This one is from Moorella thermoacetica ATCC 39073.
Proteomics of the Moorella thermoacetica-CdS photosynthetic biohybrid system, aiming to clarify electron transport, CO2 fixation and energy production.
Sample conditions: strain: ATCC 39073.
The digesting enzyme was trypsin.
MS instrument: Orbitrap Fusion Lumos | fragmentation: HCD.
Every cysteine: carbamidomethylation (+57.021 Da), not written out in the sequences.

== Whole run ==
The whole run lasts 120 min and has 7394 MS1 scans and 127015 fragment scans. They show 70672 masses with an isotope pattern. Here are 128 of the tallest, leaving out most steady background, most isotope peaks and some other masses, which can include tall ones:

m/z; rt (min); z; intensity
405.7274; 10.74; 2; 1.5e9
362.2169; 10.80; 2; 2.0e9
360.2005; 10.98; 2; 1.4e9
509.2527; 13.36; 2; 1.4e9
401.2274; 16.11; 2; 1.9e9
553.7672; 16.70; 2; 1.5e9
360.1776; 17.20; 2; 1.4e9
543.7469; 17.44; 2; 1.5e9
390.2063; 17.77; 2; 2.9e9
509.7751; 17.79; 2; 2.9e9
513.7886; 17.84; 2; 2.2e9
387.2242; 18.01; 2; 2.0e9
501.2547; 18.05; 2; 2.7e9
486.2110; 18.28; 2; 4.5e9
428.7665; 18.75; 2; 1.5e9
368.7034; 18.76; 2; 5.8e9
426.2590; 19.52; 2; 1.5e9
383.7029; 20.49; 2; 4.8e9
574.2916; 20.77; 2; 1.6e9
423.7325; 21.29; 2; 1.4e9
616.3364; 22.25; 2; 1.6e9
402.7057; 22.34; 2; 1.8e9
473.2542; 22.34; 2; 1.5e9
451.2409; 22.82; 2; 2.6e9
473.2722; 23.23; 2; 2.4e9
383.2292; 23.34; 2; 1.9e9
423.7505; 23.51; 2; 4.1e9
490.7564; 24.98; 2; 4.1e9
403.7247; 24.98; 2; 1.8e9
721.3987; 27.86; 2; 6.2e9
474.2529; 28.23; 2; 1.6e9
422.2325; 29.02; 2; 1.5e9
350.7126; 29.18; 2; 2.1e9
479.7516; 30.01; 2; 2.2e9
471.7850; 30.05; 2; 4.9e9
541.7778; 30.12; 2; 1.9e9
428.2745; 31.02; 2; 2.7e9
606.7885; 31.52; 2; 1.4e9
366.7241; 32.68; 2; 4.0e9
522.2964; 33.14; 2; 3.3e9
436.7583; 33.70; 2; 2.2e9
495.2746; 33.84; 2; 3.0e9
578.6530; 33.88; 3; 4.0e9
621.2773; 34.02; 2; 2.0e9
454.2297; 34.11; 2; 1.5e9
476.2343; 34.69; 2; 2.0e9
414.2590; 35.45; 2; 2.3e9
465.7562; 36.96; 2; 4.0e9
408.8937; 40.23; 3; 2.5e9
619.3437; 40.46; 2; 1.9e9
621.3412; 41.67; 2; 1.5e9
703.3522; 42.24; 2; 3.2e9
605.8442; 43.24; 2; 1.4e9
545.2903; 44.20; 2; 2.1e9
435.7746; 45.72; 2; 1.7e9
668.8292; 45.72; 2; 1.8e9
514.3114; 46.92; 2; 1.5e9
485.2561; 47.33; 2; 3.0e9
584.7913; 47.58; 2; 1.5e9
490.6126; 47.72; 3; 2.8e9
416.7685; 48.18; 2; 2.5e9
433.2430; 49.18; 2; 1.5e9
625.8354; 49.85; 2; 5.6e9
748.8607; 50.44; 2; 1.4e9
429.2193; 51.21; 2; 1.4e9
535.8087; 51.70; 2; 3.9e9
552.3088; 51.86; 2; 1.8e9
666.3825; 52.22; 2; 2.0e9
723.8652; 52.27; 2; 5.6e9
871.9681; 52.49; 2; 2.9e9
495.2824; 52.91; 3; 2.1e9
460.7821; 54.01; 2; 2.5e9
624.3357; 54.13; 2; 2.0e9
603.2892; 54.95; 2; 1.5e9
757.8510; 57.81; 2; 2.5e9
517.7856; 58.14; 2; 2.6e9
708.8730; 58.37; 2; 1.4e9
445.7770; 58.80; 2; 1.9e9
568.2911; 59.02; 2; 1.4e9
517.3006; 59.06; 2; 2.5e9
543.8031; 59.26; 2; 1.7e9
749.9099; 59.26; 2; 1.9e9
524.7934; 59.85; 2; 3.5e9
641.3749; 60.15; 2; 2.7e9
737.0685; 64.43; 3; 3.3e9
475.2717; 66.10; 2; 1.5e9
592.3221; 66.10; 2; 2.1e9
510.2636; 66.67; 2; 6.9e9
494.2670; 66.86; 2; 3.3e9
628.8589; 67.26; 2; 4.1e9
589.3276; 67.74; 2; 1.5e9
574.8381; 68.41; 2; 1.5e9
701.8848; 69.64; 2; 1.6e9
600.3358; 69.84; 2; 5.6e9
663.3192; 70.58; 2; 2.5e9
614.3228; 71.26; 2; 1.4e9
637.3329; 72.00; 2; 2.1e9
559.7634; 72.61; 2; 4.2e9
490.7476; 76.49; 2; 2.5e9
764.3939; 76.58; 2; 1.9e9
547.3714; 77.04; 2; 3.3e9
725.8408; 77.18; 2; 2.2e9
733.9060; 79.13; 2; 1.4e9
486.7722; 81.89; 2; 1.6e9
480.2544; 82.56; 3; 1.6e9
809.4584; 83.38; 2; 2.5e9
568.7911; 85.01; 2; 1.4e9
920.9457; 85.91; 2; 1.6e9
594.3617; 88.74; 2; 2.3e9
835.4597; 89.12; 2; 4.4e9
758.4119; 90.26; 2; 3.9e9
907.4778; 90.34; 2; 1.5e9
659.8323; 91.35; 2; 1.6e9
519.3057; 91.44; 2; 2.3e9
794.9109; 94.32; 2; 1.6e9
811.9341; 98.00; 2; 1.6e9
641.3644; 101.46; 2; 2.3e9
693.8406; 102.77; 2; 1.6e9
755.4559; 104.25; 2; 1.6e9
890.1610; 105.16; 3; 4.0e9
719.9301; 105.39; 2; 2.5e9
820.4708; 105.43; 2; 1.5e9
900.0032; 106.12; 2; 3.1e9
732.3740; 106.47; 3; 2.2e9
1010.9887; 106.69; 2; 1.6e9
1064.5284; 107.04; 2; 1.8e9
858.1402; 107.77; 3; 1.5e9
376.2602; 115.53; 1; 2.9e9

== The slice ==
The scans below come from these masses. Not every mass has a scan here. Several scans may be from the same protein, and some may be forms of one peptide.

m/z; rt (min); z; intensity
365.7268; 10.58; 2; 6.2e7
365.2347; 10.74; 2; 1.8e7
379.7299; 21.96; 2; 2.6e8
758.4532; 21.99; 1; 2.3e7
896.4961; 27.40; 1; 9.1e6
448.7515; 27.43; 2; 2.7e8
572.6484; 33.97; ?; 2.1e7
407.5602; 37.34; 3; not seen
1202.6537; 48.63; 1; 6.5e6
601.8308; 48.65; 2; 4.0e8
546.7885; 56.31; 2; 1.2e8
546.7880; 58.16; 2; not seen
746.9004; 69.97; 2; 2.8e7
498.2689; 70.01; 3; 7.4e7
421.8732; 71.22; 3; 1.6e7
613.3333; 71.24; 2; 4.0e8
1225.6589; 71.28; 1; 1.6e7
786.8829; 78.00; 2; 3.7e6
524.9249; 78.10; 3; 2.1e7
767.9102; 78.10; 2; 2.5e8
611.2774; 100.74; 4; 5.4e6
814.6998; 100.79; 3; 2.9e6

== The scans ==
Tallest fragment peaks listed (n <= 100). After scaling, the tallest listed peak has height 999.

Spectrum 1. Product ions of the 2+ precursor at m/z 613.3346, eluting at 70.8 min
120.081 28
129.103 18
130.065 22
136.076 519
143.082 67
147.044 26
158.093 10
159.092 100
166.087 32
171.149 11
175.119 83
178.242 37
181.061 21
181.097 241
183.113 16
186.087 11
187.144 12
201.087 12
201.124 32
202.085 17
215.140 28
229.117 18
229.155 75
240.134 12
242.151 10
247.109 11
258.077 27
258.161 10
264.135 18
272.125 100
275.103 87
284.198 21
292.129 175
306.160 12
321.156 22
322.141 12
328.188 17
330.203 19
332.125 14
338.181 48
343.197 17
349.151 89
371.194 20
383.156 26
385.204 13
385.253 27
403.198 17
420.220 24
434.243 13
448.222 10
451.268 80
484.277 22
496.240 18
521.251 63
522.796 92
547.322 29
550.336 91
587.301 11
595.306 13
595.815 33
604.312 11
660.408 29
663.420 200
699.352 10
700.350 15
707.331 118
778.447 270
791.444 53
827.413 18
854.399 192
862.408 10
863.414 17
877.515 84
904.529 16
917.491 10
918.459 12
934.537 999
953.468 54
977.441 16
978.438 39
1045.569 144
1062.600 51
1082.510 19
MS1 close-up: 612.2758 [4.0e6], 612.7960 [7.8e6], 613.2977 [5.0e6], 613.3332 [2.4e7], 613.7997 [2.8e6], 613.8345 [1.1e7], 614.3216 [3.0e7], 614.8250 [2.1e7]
Identified fragments: Y immonium at 136.076, y1-NH3 at 158.093, y1 at 175.119, internal-QG at 186.087, internal-DL-CO at 201.124, internal-DL at 229.117, a2 at 264.135, b2-NH3 at 275.103, b2 at 292.129, a3 at 321.156, internal-VDL at 328.188, b3-NH3 at 332.125, y2 at 338.181, b3 at 349.151, y3-NH3 at 434.243, b4 at 448.222, y3 at 451.268, y9-H2O++ at 522.796, y4 at 550.336, y5 at 663.420, y6 at 778.447, y7 at 877.515, y8 at 934.537, y9-NH3 at 1045.569, y9 at 1062.600
Sequence: YQGVDLVIYR 0.99
Further peaks fit a co-eluting peptide: AAEVFWTNMR, 2+, precursor 612.80. Ions: b2 at 143.082, b3 at 272.125, y2 at 306.160, b4 at 371.194, y4 at 521.251, y5 at 707.331, y6 at 854.399, y7 at 953.468, y8 at 1082.510

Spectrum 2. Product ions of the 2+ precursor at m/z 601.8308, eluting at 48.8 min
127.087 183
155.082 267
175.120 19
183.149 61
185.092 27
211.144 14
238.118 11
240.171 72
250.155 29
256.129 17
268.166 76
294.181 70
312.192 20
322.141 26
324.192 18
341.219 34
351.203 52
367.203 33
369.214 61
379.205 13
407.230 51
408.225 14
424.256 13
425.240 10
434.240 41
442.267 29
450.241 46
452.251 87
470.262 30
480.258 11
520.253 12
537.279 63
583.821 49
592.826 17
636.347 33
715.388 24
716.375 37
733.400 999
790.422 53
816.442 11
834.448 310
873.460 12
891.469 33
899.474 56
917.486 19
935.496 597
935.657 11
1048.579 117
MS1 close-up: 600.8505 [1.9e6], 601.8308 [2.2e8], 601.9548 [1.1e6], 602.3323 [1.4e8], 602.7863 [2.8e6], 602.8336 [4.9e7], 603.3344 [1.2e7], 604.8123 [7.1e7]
Identified fragments: a2 at 127.087, b2 at 155.082, y1 at 175.120, internal-PI-CO at 183.149, internal-PI at 211.144, a3 at 240.171, b3-H2O at 250.155, b3 at 268.166, internal-PIT-H2O at 294.181, internal-PIT at 312.192, a4 at 341.219, b4-H2O at 351.203, y7++ at 367.203, b4 at 369.214, y3 at 379.205, a5 at 442.267, b5-H2O at 452.251, b5 at 470.262, y4 at 480.258, y5-NH3 at 520.253, y5 at 537.279, precursor-H2O++ at 592.826, y6 at 636.347, y7-H2O at 715.388, y7-NH3 at 716.375, y7 at 733.400, y8-H2O at 816.442, y8 at 834.448, y9-H2O at 917.486, y9 at 935.496, y10 at 1048.579
Sequence: GPITTPVGTGFR 0.99

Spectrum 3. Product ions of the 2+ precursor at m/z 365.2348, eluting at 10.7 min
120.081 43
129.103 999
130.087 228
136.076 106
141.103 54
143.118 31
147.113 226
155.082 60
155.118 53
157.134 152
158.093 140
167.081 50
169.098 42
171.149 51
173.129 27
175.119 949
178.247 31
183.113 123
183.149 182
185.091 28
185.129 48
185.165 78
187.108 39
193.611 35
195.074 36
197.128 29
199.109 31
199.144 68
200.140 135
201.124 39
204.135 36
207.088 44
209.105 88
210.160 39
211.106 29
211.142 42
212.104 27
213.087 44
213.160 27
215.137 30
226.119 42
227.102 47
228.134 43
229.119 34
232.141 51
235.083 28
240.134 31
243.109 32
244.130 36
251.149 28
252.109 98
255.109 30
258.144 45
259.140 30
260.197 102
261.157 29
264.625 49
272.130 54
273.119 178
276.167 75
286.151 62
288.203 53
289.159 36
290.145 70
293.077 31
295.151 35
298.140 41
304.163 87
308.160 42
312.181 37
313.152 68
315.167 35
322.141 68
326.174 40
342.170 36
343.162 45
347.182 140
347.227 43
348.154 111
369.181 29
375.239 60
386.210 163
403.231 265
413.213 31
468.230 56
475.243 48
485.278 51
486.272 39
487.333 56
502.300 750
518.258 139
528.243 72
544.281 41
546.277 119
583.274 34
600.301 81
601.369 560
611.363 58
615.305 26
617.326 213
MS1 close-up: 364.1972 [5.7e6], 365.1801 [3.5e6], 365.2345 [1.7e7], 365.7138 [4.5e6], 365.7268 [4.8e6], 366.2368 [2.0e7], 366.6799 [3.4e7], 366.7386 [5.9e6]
Identified fragments: y1-H2O at 129.103, y1-NH3 at 130.087, y1 at 147.113, b2-NH3 at 226.119, y2 at 260.197, y5 at 487.333, y6 at 601.369
Sequence: KNGVALK 0.50 or something else 0.50

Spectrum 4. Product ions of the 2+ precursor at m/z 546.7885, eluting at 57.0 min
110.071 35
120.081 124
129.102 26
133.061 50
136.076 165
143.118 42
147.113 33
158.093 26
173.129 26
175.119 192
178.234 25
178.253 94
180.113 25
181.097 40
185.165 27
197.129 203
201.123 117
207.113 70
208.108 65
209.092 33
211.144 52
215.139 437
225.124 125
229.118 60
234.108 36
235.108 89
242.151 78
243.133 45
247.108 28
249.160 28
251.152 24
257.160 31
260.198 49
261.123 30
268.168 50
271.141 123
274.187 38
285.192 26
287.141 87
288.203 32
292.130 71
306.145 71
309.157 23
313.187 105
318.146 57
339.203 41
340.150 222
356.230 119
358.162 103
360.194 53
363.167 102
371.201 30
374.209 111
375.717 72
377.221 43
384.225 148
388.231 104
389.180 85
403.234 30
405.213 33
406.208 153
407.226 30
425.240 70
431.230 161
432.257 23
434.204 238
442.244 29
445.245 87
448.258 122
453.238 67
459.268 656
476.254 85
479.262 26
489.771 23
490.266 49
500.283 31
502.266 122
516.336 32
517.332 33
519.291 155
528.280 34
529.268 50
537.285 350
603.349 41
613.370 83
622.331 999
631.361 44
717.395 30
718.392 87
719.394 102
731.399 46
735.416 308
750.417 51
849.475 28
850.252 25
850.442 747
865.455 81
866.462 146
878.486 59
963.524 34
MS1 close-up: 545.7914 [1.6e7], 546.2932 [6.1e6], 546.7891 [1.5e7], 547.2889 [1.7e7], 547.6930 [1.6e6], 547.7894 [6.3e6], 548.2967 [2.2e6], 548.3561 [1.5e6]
Identified fragments: Y immonium at 136.076, y1-NH3 at 158.093, y1 at 175.119, internal-LD-CO at 201.123, internal-YA-CO at 207.113, a2 at 215.139, b2-H2O at 225.124, internal-LD at 229.118, internal-YA at 235.108, b2 at 243.133, y2-NH3 at 257.160, y2 at 274.187, b3-H2O at 340.150, b3 at 358.162, y3-NH3 at 371.201, y3 at 388.231, y4-NH3 at 442.244, b4-H2O at 453.238, y4 at 459.268, y5 at 622.331, y6-NH3 at 718.392, y6 at 735.416, y7 at 850.442, y8 at 963.524
Sequence: ELDLYANVR 0.99

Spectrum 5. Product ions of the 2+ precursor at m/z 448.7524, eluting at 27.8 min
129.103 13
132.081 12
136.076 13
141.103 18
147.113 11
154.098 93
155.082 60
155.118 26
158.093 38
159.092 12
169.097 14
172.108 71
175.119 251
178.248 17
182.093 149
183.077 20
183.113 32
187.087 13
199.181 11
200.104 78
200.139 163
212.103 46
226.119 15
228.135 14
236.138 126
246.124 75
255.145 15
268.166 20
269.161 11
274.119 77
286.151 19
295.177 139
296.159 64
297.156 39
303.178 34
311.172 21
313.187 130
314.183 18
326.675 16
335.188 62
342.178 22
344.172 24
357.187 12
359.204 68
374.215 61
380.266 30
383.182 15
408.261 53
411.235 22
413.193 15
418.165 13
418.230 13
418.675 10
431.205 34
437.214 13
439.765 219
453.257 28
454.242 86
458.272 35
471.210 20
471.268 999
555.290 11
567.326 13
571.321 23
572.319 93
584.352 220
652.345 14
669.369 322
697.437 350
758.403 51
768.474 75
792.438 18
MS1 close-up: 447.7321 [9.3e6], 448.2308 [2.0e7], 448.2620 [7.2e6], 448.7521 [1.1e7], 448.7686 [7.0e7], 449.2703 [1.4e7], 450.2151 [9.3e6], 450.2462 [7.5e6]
Identified fragments: y1-NH3 at 158.093, y1 at 175.119, a2 at 200.139, b2 at 228.135, internal-PNV at 311.172, y6-NH3++ at 326.675, y6++ at 335.188, y3-NH3 at 342.178, y3 at 359.204, y4 at 458.272, y5-NH3 at 555.290, y5 at 572.319, y6-NH3 at 652.345, y6 at 669.369
Sequence: NLPNVPSR 0.98
Further peaks fit a co-eluting peptide: QALLPAGAR, 2+, precursor 448.77. Ions: b2 at 200.104, y3 at 303.178, b3 at 313.187, y4 at 374.215, y5 at 471.268, y6 at 584.352, y7 at 697.437, y8 at 768.474

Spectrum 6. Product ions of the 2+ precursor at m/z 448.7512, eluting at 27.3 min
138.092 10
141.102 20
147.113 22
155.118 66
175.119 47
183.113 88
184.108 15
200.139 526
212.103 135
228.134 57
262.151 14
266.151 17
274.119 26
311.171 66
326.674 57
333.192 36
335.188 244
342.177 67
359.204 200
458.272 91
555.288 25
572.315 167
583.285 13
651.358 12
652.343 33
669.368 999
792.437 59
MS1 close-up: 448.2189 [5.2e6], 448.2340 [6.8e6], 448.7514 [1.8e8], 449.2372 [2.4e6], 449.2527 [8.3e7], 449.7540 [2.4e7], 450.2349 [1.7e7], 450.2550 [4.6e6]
Same precursor as scan 5 and at about the same time. The peaks in common include that scan's b2, y1, y3, y4, y5, y6 and y6++.
Identified fragments: y1 at 175.119, internal-PN-CO at 184.108, a2 at 200.139, internal-PN at 212.103, b2 at 228.134, y2 at 262.151, internal-PNV at 311.171, y6-NH3++ at 326.674, y6++ at 335.188, y3-NH3 at 342.177, y3 at 359.204, y4 at 458.272, y5-NH3 at 555.288, y5 at 572.315, y6-H2O at 651.358, y6-NH3 at 652.343, y6 at 669.368
Sequence: NLPNVPSR 0.99

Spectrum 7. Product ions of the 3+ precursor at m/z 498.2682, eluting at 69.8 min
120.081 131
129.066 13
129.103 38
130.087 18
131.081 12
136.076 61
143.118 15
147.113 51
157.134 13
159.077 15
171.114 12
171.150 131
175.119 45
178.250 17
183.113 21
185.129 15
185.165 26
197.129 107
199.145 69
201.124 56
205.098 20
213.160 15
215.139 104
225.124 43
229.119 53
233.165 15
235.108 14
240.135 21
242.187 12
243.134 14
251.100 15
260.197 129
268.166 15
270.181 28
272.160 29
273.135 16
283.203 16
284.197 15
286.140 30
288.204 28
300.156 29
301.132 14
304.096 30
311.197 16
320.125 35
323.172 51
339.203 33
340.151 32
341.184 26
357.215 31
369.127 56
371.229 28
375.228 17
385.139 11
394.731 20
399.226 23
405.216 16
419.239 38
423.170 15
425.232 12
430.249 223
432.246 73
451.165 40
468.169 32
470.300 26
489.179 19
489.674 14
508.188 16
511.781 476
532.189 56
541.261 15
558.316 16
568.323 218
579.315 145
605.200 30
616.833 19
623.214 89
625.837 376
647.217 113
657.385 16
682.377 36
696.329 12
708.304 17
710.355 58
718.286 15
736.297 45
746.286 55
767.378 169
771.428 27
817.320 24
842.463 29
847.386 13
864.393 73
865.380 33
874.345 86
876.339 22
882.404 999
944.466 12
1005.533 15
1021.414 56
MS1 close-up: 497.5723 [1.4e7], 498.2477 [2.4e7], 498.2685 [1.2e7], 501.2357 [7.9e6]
Identified fragments: F immonium at 120.081, Y immonium at 136.076, y1 at 175.119, a2 at 215.139, b2-H2O at 225.124, b2 at 243.134, b3-H2O at 340.151, y6++ at 394.731, y3 at 419.239, y7++ at 430.249, y8++ at 511.781, y4-NH3 at 558.316, y9++ at 568.323, y10-H2O++ at 616.833, y10++ at 625.837, y5-NH3 at 657.385, y11++ at 682.377, y6-NH3 at 771.428, y7-NH3 at 842.463, y8-NH3 at 1005.533
Sequence: ELDLYANVRPFR 0.99

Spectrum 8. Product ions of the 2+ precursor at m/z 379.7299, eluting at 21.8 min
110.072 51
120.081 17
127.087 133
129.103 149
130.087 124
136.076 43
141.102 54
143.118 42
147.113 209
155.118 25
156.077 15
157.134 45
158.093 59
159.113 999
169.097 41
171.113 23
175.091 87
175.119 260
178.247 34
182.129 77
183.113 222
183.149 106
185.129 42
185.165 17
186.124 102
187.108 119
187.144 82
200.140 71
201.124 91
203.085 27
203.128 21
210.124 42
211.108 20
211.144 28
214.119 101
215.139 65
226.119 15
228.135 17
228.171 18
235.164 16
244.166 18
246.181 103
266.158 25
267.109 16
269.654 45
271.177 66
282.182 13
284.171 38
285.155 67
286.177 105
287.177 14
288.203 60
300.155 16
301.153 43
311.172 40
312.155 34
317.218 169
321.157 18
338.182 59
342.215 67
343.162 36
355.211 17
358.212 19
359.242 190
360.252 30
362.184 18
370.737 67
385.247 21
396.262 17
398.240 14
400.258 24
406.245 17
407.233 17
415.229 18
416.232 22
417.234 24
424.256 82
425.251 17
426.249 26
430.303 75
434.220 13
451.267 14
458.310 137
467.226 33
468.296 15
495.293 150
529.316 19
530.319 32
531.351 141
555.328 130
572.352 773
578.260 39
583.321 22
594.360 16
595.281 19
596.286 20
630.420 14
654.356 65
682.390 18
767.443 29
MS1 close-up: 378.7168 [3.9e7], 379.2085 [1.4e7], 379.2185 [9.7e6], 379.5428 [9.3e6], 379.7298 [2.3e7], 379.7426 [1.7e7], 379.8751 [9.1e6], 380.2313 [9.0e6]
Identified fragments: internal-VA-CO at 143.118, internal-AL-CO at 157.134, y1-NH3 at 158.093, a2 at 159.113, b2-H2O at 169.097, internal-VA at 171.113, y1 at 175.119, internal-AL at 185.129, internal-VN-CO at 186.124, b2 at 187.108, internal-VN at 214.119, y2-NH3 at 271.177, internal-NVA at 285.155, y2 at 288.203, b3 at 301.153, y3-NH3 at 342.215, y3 at 359.242, internal-NVAL at 398.240, y4 at 458.310, y5-NH3 at 555.328, y5 at 572.352
Sequence: SVNVALR 0.98

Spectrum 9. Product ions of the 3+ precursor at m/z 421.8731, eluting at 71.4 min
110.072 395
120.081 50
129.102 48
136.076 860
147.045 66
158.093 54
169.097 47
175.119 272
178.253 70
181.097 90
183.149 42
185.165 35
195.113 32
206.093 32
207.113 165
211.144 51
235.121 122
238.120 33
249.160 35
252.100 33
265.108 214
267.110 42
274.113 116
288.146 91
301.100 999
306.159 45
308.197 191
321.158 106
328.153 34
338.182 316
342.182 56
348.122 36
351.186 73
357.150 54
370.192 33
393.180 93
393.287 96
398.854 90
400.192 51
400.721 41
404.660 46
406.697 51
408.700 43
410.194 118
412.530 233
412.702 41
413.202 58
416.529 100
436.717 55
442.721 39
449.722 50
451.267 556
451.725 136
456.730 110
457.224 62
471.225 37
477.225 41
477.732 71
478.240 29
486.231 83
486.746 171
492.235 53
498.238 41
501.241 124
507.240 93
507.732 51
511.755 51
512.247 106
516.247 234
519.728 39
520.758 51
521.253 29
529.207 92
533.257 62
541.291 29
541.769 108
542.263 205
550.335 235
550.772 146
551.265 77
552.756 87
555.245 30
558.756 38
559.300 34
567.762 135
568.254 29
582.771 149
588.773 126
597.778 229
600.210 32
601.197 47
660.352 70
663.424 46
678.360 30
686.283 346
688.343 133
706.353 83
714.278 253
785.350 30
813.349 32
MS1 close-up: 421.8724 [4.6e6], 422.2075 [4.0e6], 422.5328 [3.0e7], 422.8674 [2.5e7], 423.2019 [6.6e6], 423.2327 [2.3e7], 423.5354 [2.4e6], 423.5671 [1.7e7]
Against scan 1, this peptide measures about 37.94 Da heavier. The peaks in common include that scan's y1, y2, y3, y4 and y5.
Identified fragments: Y immonium at 136.076, y1-NH3 at 158.093, y1 at 175.119, a3 at 321.158, y2 at 338.182, y6-NH3++ at 400.192, y6++ at 408.700, y7-NH3++ at 449.722, y3 at 451.267, y8++ at 486.746, y9-H2O++ at 541.769, y9-NH3++ at 542.263, y4 at 550.335, y9++ at 550.772, b5 at 601.197, y5 at 663.424, a6 at 686.283, b6 at 714.278, a7 at 785.350, b7 at 813.349
Sequence: YQGVDLVIYR and a calcium ion in place of two protons (+37.947 Da), position not fixed by the fragments 0.90

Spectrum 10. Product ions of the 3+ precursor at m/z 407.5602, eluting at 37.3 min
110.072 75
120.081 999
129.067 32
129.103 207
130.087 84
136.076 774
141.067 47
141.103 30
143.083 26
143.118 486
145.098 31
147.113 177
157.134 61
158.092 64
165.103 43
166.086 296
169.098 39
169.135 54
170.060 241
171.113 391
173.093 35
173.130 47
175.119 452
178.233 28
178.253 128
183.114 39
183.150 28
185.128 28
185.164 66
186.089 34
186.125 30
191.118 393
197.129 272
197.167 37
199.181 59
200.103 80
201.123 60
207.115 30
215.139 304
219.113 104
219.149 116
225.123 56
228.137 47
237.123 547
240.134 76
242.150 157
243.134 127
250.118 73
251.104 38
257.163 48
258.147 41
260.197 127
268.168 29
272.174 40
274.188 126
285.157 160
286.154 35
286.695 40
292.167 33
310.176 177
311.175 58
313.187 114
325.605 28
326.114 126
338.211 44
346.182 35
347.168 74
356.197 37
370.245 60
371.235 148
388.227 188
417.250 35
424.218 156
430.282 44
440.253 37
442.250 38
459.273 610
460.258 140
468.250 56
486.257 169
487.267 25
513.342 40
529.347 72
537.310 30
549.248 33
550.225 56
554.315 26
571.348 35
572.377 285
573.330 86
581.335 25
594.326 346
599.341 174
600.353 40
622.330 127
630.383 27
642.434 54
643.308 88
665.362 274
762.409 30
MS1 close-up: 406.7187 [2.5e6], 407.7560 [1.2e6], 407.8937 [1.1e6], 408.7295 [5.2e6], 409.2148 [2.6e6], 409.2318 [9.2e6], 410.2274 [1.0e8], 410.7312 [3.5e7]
Compared with scan 4, this peptide measures about 128.10 Da heavier. Shared peaks include scan 4's y1, y2, y3, y4 and y5. Moved by the same mass: scan 4's b2 to 371.235 (b3 here), b3 to 486.257 (b4 here).
Identified fragments: Y immonium at 136.076, y1-NH3 at 158.092, y1 at 175.119, b2-H2O at 240.134, y2-NH3 at 257.163, b2 at 258.147, y2 at 274.188, internal-ANV at 285.157, b3 at 371.235, y3 at 388.227, y4 at 459.273, b4-H2O at 468.250, b4 at 486.257, a5 at 571.348, b5-H2O at 581.335, b5 at 599.341, y5 at 622.330, b6 at 762.409
Sequence: KELDLYANVR 0.99

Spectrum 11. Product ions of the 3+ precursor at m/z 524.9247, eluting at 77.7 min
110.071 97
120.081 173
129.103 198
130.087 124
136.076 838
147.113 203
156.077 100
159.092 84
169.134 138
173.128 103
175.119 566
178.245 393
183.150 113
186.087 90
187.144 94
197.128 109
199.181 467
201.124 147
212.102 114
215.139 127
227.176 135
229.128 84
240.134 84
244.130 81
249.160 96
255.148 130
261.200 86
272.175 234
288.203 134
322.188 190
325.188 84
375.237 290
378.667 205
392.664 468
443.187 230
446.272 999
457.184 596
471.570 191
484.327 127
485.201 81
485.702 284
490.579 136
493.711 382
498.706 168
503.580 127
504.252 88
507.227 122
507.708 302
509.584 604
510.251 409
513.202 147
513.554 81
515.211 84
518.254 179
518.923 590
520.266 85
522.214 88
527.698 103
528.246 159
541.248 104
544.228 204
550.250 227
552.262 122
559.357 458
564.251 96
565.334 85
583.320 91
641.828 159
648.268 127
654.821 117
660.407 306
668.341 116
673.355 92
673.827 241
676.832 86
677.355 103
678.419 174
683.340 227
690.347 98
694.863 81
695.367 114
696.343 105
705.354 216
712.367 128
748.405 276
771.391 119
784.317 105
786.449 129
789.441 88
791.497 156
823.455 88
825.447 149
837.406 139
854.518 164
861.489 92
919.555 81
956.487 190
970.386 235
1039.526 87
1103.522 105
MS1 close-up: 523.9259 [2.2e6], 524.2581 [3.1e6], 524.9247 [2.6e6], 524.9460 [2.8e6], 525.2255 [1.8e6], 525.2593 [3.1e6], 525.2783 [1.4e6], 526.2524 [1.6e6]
Identified fragments: Y immonium at 136.076, y1 at 175.119, internal-GSV at 244.130, y2 at 288.203, y6-NH3++ at 322.188, y3 at 375.237, y4 at 446.272, precursor-H2O+++ at 518.923, b5 at 520.266, y5 at 559.357, y6 at 660.407, y12++ at 676.832, y13-H2O++ at 696.343, y13++ at 705.354, b7 at 784.317, y7 at 789.441
Sequence: YGSVLPEETLASIR with a calcium ion in place of two protons (+37.947 Da) (unlocalised) 0.90

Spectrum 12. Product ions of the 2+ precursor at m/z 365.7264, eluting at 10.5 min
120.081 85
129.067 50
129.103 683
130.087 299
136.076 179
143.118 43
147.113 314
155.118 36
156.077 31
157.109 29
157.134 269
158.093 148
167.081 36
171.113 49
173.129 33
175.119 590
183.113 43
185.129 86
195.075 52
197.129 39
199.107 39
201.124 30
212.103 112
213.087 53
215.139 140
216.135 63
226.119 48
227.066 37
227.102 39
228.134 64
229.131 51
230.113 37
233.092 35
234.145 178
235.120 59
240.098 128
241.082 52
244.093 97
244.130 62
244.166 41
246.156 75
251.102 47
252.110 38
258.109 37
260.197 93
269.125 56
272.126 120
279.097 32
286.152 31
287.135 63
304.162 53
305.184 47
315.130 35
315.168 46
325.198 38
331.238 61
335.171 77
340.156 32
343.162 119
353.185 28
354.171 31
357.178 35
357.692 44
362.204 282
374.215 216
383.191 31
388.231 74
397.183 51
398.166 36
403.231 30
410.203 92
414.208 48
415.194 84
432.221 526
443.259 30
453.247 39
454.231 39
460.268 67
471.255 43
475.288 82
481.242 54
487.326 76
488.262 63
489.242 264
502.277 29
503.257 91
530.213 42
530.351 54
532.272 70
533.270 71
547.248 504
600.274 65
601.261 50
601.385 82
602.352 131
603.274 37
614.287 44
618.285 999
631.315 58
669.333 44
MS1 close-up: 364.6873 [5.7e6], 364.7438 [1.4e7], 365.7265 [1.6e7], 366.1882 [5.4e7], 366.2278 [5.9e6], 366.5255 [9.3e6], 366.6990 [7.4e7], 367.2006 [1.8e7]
Identified fragments: y1-H2O at 129.103, y1-NH3 at 130.087, y1 at 147.113, a2 at 216.135, b2-H2O at 226.119, b2-NH3 at 227.102, b2 at 244.130, y5++ at 244.166, y2 at 260.197, y3 at 331.238, b4-NH3 at 383.191, a5 at 443.259, b5-H2O at 453.247, b5-NH3 at 454.231, b5 at 471.255, y5 at 487.326, y6 at 602.352
Sequence: KN(deam)GVALK 0.70 or something else 0.30

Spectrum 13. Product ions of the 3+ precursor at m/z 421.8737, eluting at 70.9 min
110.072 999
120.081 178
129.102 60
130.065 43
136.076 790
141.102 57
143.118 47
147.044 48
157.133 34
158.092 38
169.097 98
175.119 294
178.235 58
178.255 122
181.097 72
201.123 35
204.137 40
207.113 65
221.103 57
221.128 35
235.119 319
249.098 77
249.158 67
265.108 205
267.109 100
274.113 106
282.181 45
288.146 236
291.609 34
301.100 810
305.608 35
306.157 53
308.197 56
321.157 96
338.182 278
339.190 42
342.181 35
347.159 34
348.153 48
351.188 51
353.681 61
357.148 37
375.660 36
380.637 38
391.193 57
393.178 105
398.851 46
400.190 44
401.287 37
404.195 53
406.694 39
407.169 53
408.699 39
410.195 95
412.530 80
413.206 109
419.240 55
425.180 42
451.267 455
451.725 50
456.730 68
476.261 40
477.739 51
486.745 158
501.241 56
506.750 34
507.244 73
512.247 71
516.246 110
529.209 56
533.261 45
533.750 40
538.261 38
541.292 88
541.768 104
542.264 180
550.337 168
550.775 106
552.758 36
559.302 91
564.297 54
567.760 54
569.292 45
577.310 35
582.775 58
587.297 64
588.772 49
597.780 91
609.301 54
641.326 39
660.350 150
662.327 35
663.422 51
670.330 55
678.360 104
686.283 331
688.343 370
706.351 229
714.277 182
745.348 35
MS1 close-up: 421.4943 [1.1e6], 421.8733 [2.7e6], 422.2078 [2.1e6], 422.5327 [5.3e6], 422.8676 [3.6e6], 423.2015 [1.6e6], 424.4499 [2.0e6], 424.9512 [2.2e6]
Same precursor as scan 9 and at about the same time. The peaks in common include scan 9's y1, y2, y3, y4, y5, y6++, y8++ and y9++.
Identified fragments: Y immonium at 136.076, y1-NH3 at 158.092, y1 at 175.119, a3 at 321.157, y2 at 338.182, y6-NH3++ at 400.190, y6++ at 408.699, y3 at 451.267, y8-H2O++ at 477.739, y8++ at 486.745, y9-H2O++ at 541.768, y9-NH3++ at 542.264, y4 at 550.337, y9++ at 550.775, y5 at 663.422, a6 at 686.283, b6 at 714.277
Sequence: YQGVDLVIYR and a calcium ion in place of two protons (+37.947 Da), position not fixed by the fragments 0.90

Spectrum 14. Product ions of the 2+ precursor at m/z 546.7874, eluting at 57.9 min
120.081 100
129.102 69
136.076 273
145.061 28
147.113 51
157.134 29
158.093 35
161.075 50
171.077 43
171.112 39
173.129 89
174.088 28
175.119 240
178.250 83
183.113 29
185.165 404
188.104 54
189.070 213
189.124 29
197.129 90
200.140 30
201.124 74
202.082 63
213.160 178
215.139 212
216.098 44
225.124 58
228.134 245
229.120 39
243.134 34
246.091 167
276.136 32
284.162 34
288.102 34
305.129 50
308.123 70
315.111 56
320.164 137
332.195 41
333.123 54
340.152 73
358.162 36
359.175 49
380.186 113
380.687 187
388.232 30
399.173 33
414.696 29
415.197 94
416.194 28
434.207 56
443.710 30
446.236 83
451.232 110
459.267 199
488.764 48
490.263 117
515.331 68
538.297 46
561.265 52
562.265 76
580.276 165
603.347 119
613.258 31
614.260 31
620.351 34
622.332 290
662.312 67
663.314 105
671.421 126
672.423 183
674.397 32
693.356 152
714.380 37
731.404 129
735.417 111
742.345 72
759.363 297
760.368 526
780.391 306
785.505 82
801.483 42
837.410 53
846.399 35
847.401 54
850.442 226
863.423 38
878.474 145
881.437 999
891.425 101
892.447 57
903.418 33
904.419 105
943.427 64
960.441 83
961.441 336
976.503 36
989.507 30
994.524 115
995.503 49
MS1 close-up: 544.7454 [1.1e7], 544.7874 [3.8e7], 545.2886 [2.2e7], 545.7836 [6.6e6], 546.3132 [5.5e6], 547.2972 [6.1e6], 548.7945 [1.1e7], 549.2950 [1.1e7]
The same precursor as scan 4. The peaks in common include scan 4's b2, b3, y1, y3, y4, y5, y6 and y7.
Identified fragments: Y immonium at 136.076, y1-NH3 at 158.093, y1 at 175.119, a2 at 215.139, b2-H2O at 225.124, b2 at 243.134, b3-H2O at 340.152, b3 at 358.162, y3 at 388.232, y4 at 459.267, y5 at 622.332, y6 at 735.417, y7 at 850.442
Sequence: ELDLYANVR 0.99

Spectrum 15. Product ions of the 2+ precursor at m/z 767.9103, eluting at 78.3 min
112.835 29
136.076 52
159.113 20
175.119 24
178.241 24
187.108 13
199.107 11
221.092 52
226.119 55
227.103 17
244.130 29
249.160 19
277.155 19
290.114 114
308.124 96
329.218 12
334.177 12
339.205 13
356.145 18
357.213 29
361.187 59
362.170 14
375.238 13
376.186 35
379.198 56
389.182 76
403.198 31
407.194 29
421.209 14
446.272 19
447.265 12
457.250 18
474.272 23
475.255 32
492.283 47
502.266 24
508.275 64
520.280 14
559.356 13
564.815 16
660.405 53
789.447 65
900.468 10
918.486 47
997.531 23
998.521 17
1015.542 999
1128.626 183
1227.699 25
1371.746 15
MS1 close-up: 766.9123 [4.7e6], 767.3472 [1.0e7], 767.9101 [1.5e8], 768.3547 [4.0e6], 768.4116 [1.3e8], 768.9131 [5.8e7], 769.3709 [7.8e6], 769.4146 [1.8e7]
Relative to scan 11, the neutral mass is about 37.95 Da lighter. Recurring here: that scan's y1, y3, y4, y5, y6 and y7.
Identified fragments: Y immonium at 136.076, internal-SV-CO at 159.113, y1 at 175.119, internal-SV at 187.108, internal-PE-CO at 199.107, b2 at 221.092, internal-GSV-H2O at 226.119, internal-PE at 227.103, internal-GSV at 244.130, b3-H2O at 290.114, b3 at 308.124, internal-PEE at 356.145, internal-GSVL at 357.213, y3 at 375.238, a4 at 379.198, b4-H2O at 389.182, b4 at 407.194, y4 at 446.272, a5 at 492.283, b5-H2O at 502.266, y9++ at 508.275, b5 at 520.280, y5 at 559.356, y10++ at 564.815, y6 at 660.405, y7 at 789.447, y8 at 918.486, y9-H2O at 997.531, y9-NH3 at 998.521, y9 at 1015.542, y10 at 1128.626, y11 at 1227.699, y13 at 1371.746
Sequence: YGSVLPEETLASIR 0.99

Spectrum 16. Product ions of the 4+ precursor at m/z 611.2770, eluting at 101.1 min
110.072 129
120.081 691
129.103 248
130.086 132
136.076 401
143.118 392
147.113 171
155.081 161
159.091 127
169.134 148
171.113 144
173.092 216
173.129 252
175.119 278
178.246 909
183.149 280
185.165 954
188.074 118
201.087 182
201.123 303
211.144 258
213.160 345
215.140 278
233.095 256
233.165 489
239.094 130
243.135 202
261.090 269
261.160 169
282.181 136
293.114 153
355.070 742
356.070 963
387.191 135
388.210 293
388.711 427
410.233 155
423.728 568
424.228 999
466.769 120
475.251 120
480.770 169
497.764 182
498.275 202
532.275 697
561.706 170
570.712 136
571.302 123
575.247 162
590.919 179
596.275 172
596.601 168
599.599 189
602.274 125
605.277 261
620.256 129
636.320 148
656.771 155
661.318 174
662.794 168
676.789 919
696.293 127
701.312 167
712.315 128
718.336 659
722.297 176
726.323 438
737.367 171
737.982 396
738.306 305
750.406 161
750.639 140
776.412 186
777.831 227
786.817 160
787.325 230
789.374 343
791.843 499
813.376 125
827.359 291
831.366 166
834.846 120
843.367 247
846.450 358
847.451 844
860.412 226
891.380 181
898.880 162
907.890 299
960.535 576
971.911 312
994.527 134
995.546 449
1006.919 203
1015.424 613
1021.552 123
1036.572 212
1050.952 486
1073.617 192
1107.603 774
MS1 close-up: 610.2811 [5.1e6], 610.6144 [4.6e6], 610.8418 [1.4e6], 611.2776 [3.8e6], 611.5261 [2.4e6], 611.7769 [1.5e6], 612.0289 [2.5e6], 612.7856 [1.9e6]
Identified fragments: y1-H2O at 129.103, y1-NH3 at 130.086, y1 at 147.113, W immonium at 159.091, a2 at 185.165, b2 at 213.160, y3-NH3 at 387.191, y4 at 475.251, y5 at 532.275, y12-H2O++ at 620.256, y6 at 661.318, y7-NH3 at 701.312, y7 at 718.336, y13++ at 722.297, y14++ at 786.817, y14++ M+1 at 787.325, y8 at 789.374, y15-NH3++ at 834.846, y15++ at 843.367, y9 at 860.412, y16-H2O++ at 898.880, y16++ at 907.890, y18++ at 971.911, y19-NH3++ at 1006.919, y19++ at 1015.424, y20++ at 1050.952
Sequence: VLEASGAELEWEVMAAGEGAQEK with a calcium ion in place of two protons (+37.947 Da) (unlocalised) 0.90

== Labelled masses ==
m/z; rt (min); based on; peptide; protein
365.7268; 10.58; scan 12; KN(deam)GVALK (uncertain); Isocitrate dehydrogenase (NADP) (Q2RJT1), if the peptide is right
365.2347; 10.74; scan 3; KNGVALK (only a guess); Isocitrate dehydrogenase (NADP) (Q2RJT1), if the peptide is right
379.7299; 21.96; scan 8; SVNVALR; Isocitrate dehydrogenase (NADP) (Q2RJT1)
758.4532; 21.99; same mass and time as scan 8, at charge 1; SVNVALR; Isocitrate dehydrogenase (NADP) (Q2RJT1)
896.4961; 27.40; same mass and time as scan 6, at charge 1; NLPNVPSR; Isocitrate dehydrogenase (NADP) (Q2RJT1)
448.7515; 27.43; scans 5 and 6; NLPNVPSR; Isocitrate dehydrogenase (NADP) (Q2RJT1)
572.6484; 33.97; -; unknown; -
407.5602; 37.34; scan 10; KELDLYANVR; Isocitrate dehydrogenase (NADP) (Q2RJT1)
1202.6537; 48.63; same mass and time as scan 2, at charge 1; GPITTPVGTGFR; Isocitrate dehydrogenase (NADP) (Q2RJT1)
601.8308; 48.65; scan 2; GPITTPVGTGFR; Isocitrate dehydrogenase (NADP) (Q2RJT1)
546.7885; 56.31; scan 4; ELDLYANVR; Isocitrate dehydrogenase (NADP) (Q2RJT1)
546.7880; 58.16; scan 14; ELDLYANVR; Isocitrate dehydrogenase (NADP) (Q2RJT1)
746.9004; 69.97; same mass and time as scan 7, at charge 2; ELDLYANVRPFR; Isocitrate dehydrogenase (NADP) (Q2RJT1)
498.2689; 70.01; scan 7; ELDLYANVRPFR; Isocitrate dehydrogenase (NADP) (Q2RJT1)
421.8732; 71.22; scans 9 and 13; YQGVDLVIYR, carrying a calcium ion in place of two protons (+37.947 Da) at an undetermined site; Isocitrate dehydrogenase (NADP) (Q2RJT1)
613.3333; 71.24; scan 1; YQGVDLVIYR; Isocitrate dehydrogenase (NADP) (Q2RJT1)
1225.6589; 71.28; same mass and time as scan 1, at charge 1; YQGVDLVIYR; Isocitrate dehydrogenase (NADP) (Q2RJT1)
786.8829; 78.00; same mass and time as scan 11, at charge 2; YGSVLPEETLASIR, carrying a calcium ion in place of two protons (+37.947 Da) at an undetermined site; Isocitrate dehydrogenase (NADP) (Q2RJT1)
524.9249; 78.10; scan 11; YGSVLPEETLASIR, carrying a calcium ion in place of two protons (+37.947 Da) at an undetermined site; Isocitrate dehydrogenase (NADP) (Q2RJT1)
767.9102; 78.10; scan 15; YGSVLPEETLASIR; Isocitrate dehydrogenase (NADP) (Q2RJT1)
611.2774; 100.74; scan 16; VLEASGAELEWEVMAAGEGAQEK plus a calcium ion in place of two protons (+37.947 Da), site not determined; Isocitrate dehydrogenase (NADP) (Q2RJT1)
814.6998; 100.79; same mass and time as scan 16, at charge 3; VLEASGAELEWEVMAAGEGAQEK and a calcium ion in place of two protons (+37.947 Da), position not fixed by the fragments; Isocitrate dehydrogenase (NADP) (Q2RJT1)

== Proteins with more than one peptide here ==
- Scans 1, 2, 4, 5, 6, 7, 8, 9, 10, 11, 13, 14, 15 and 16: 9 peptides of Isocitrate dehydrogenase (NADP) (Moth_0993, Q2RJT1). These scans cover residues 25-61 and 69-118 of its 336 residues. Scans 3 and 12 may belong here too.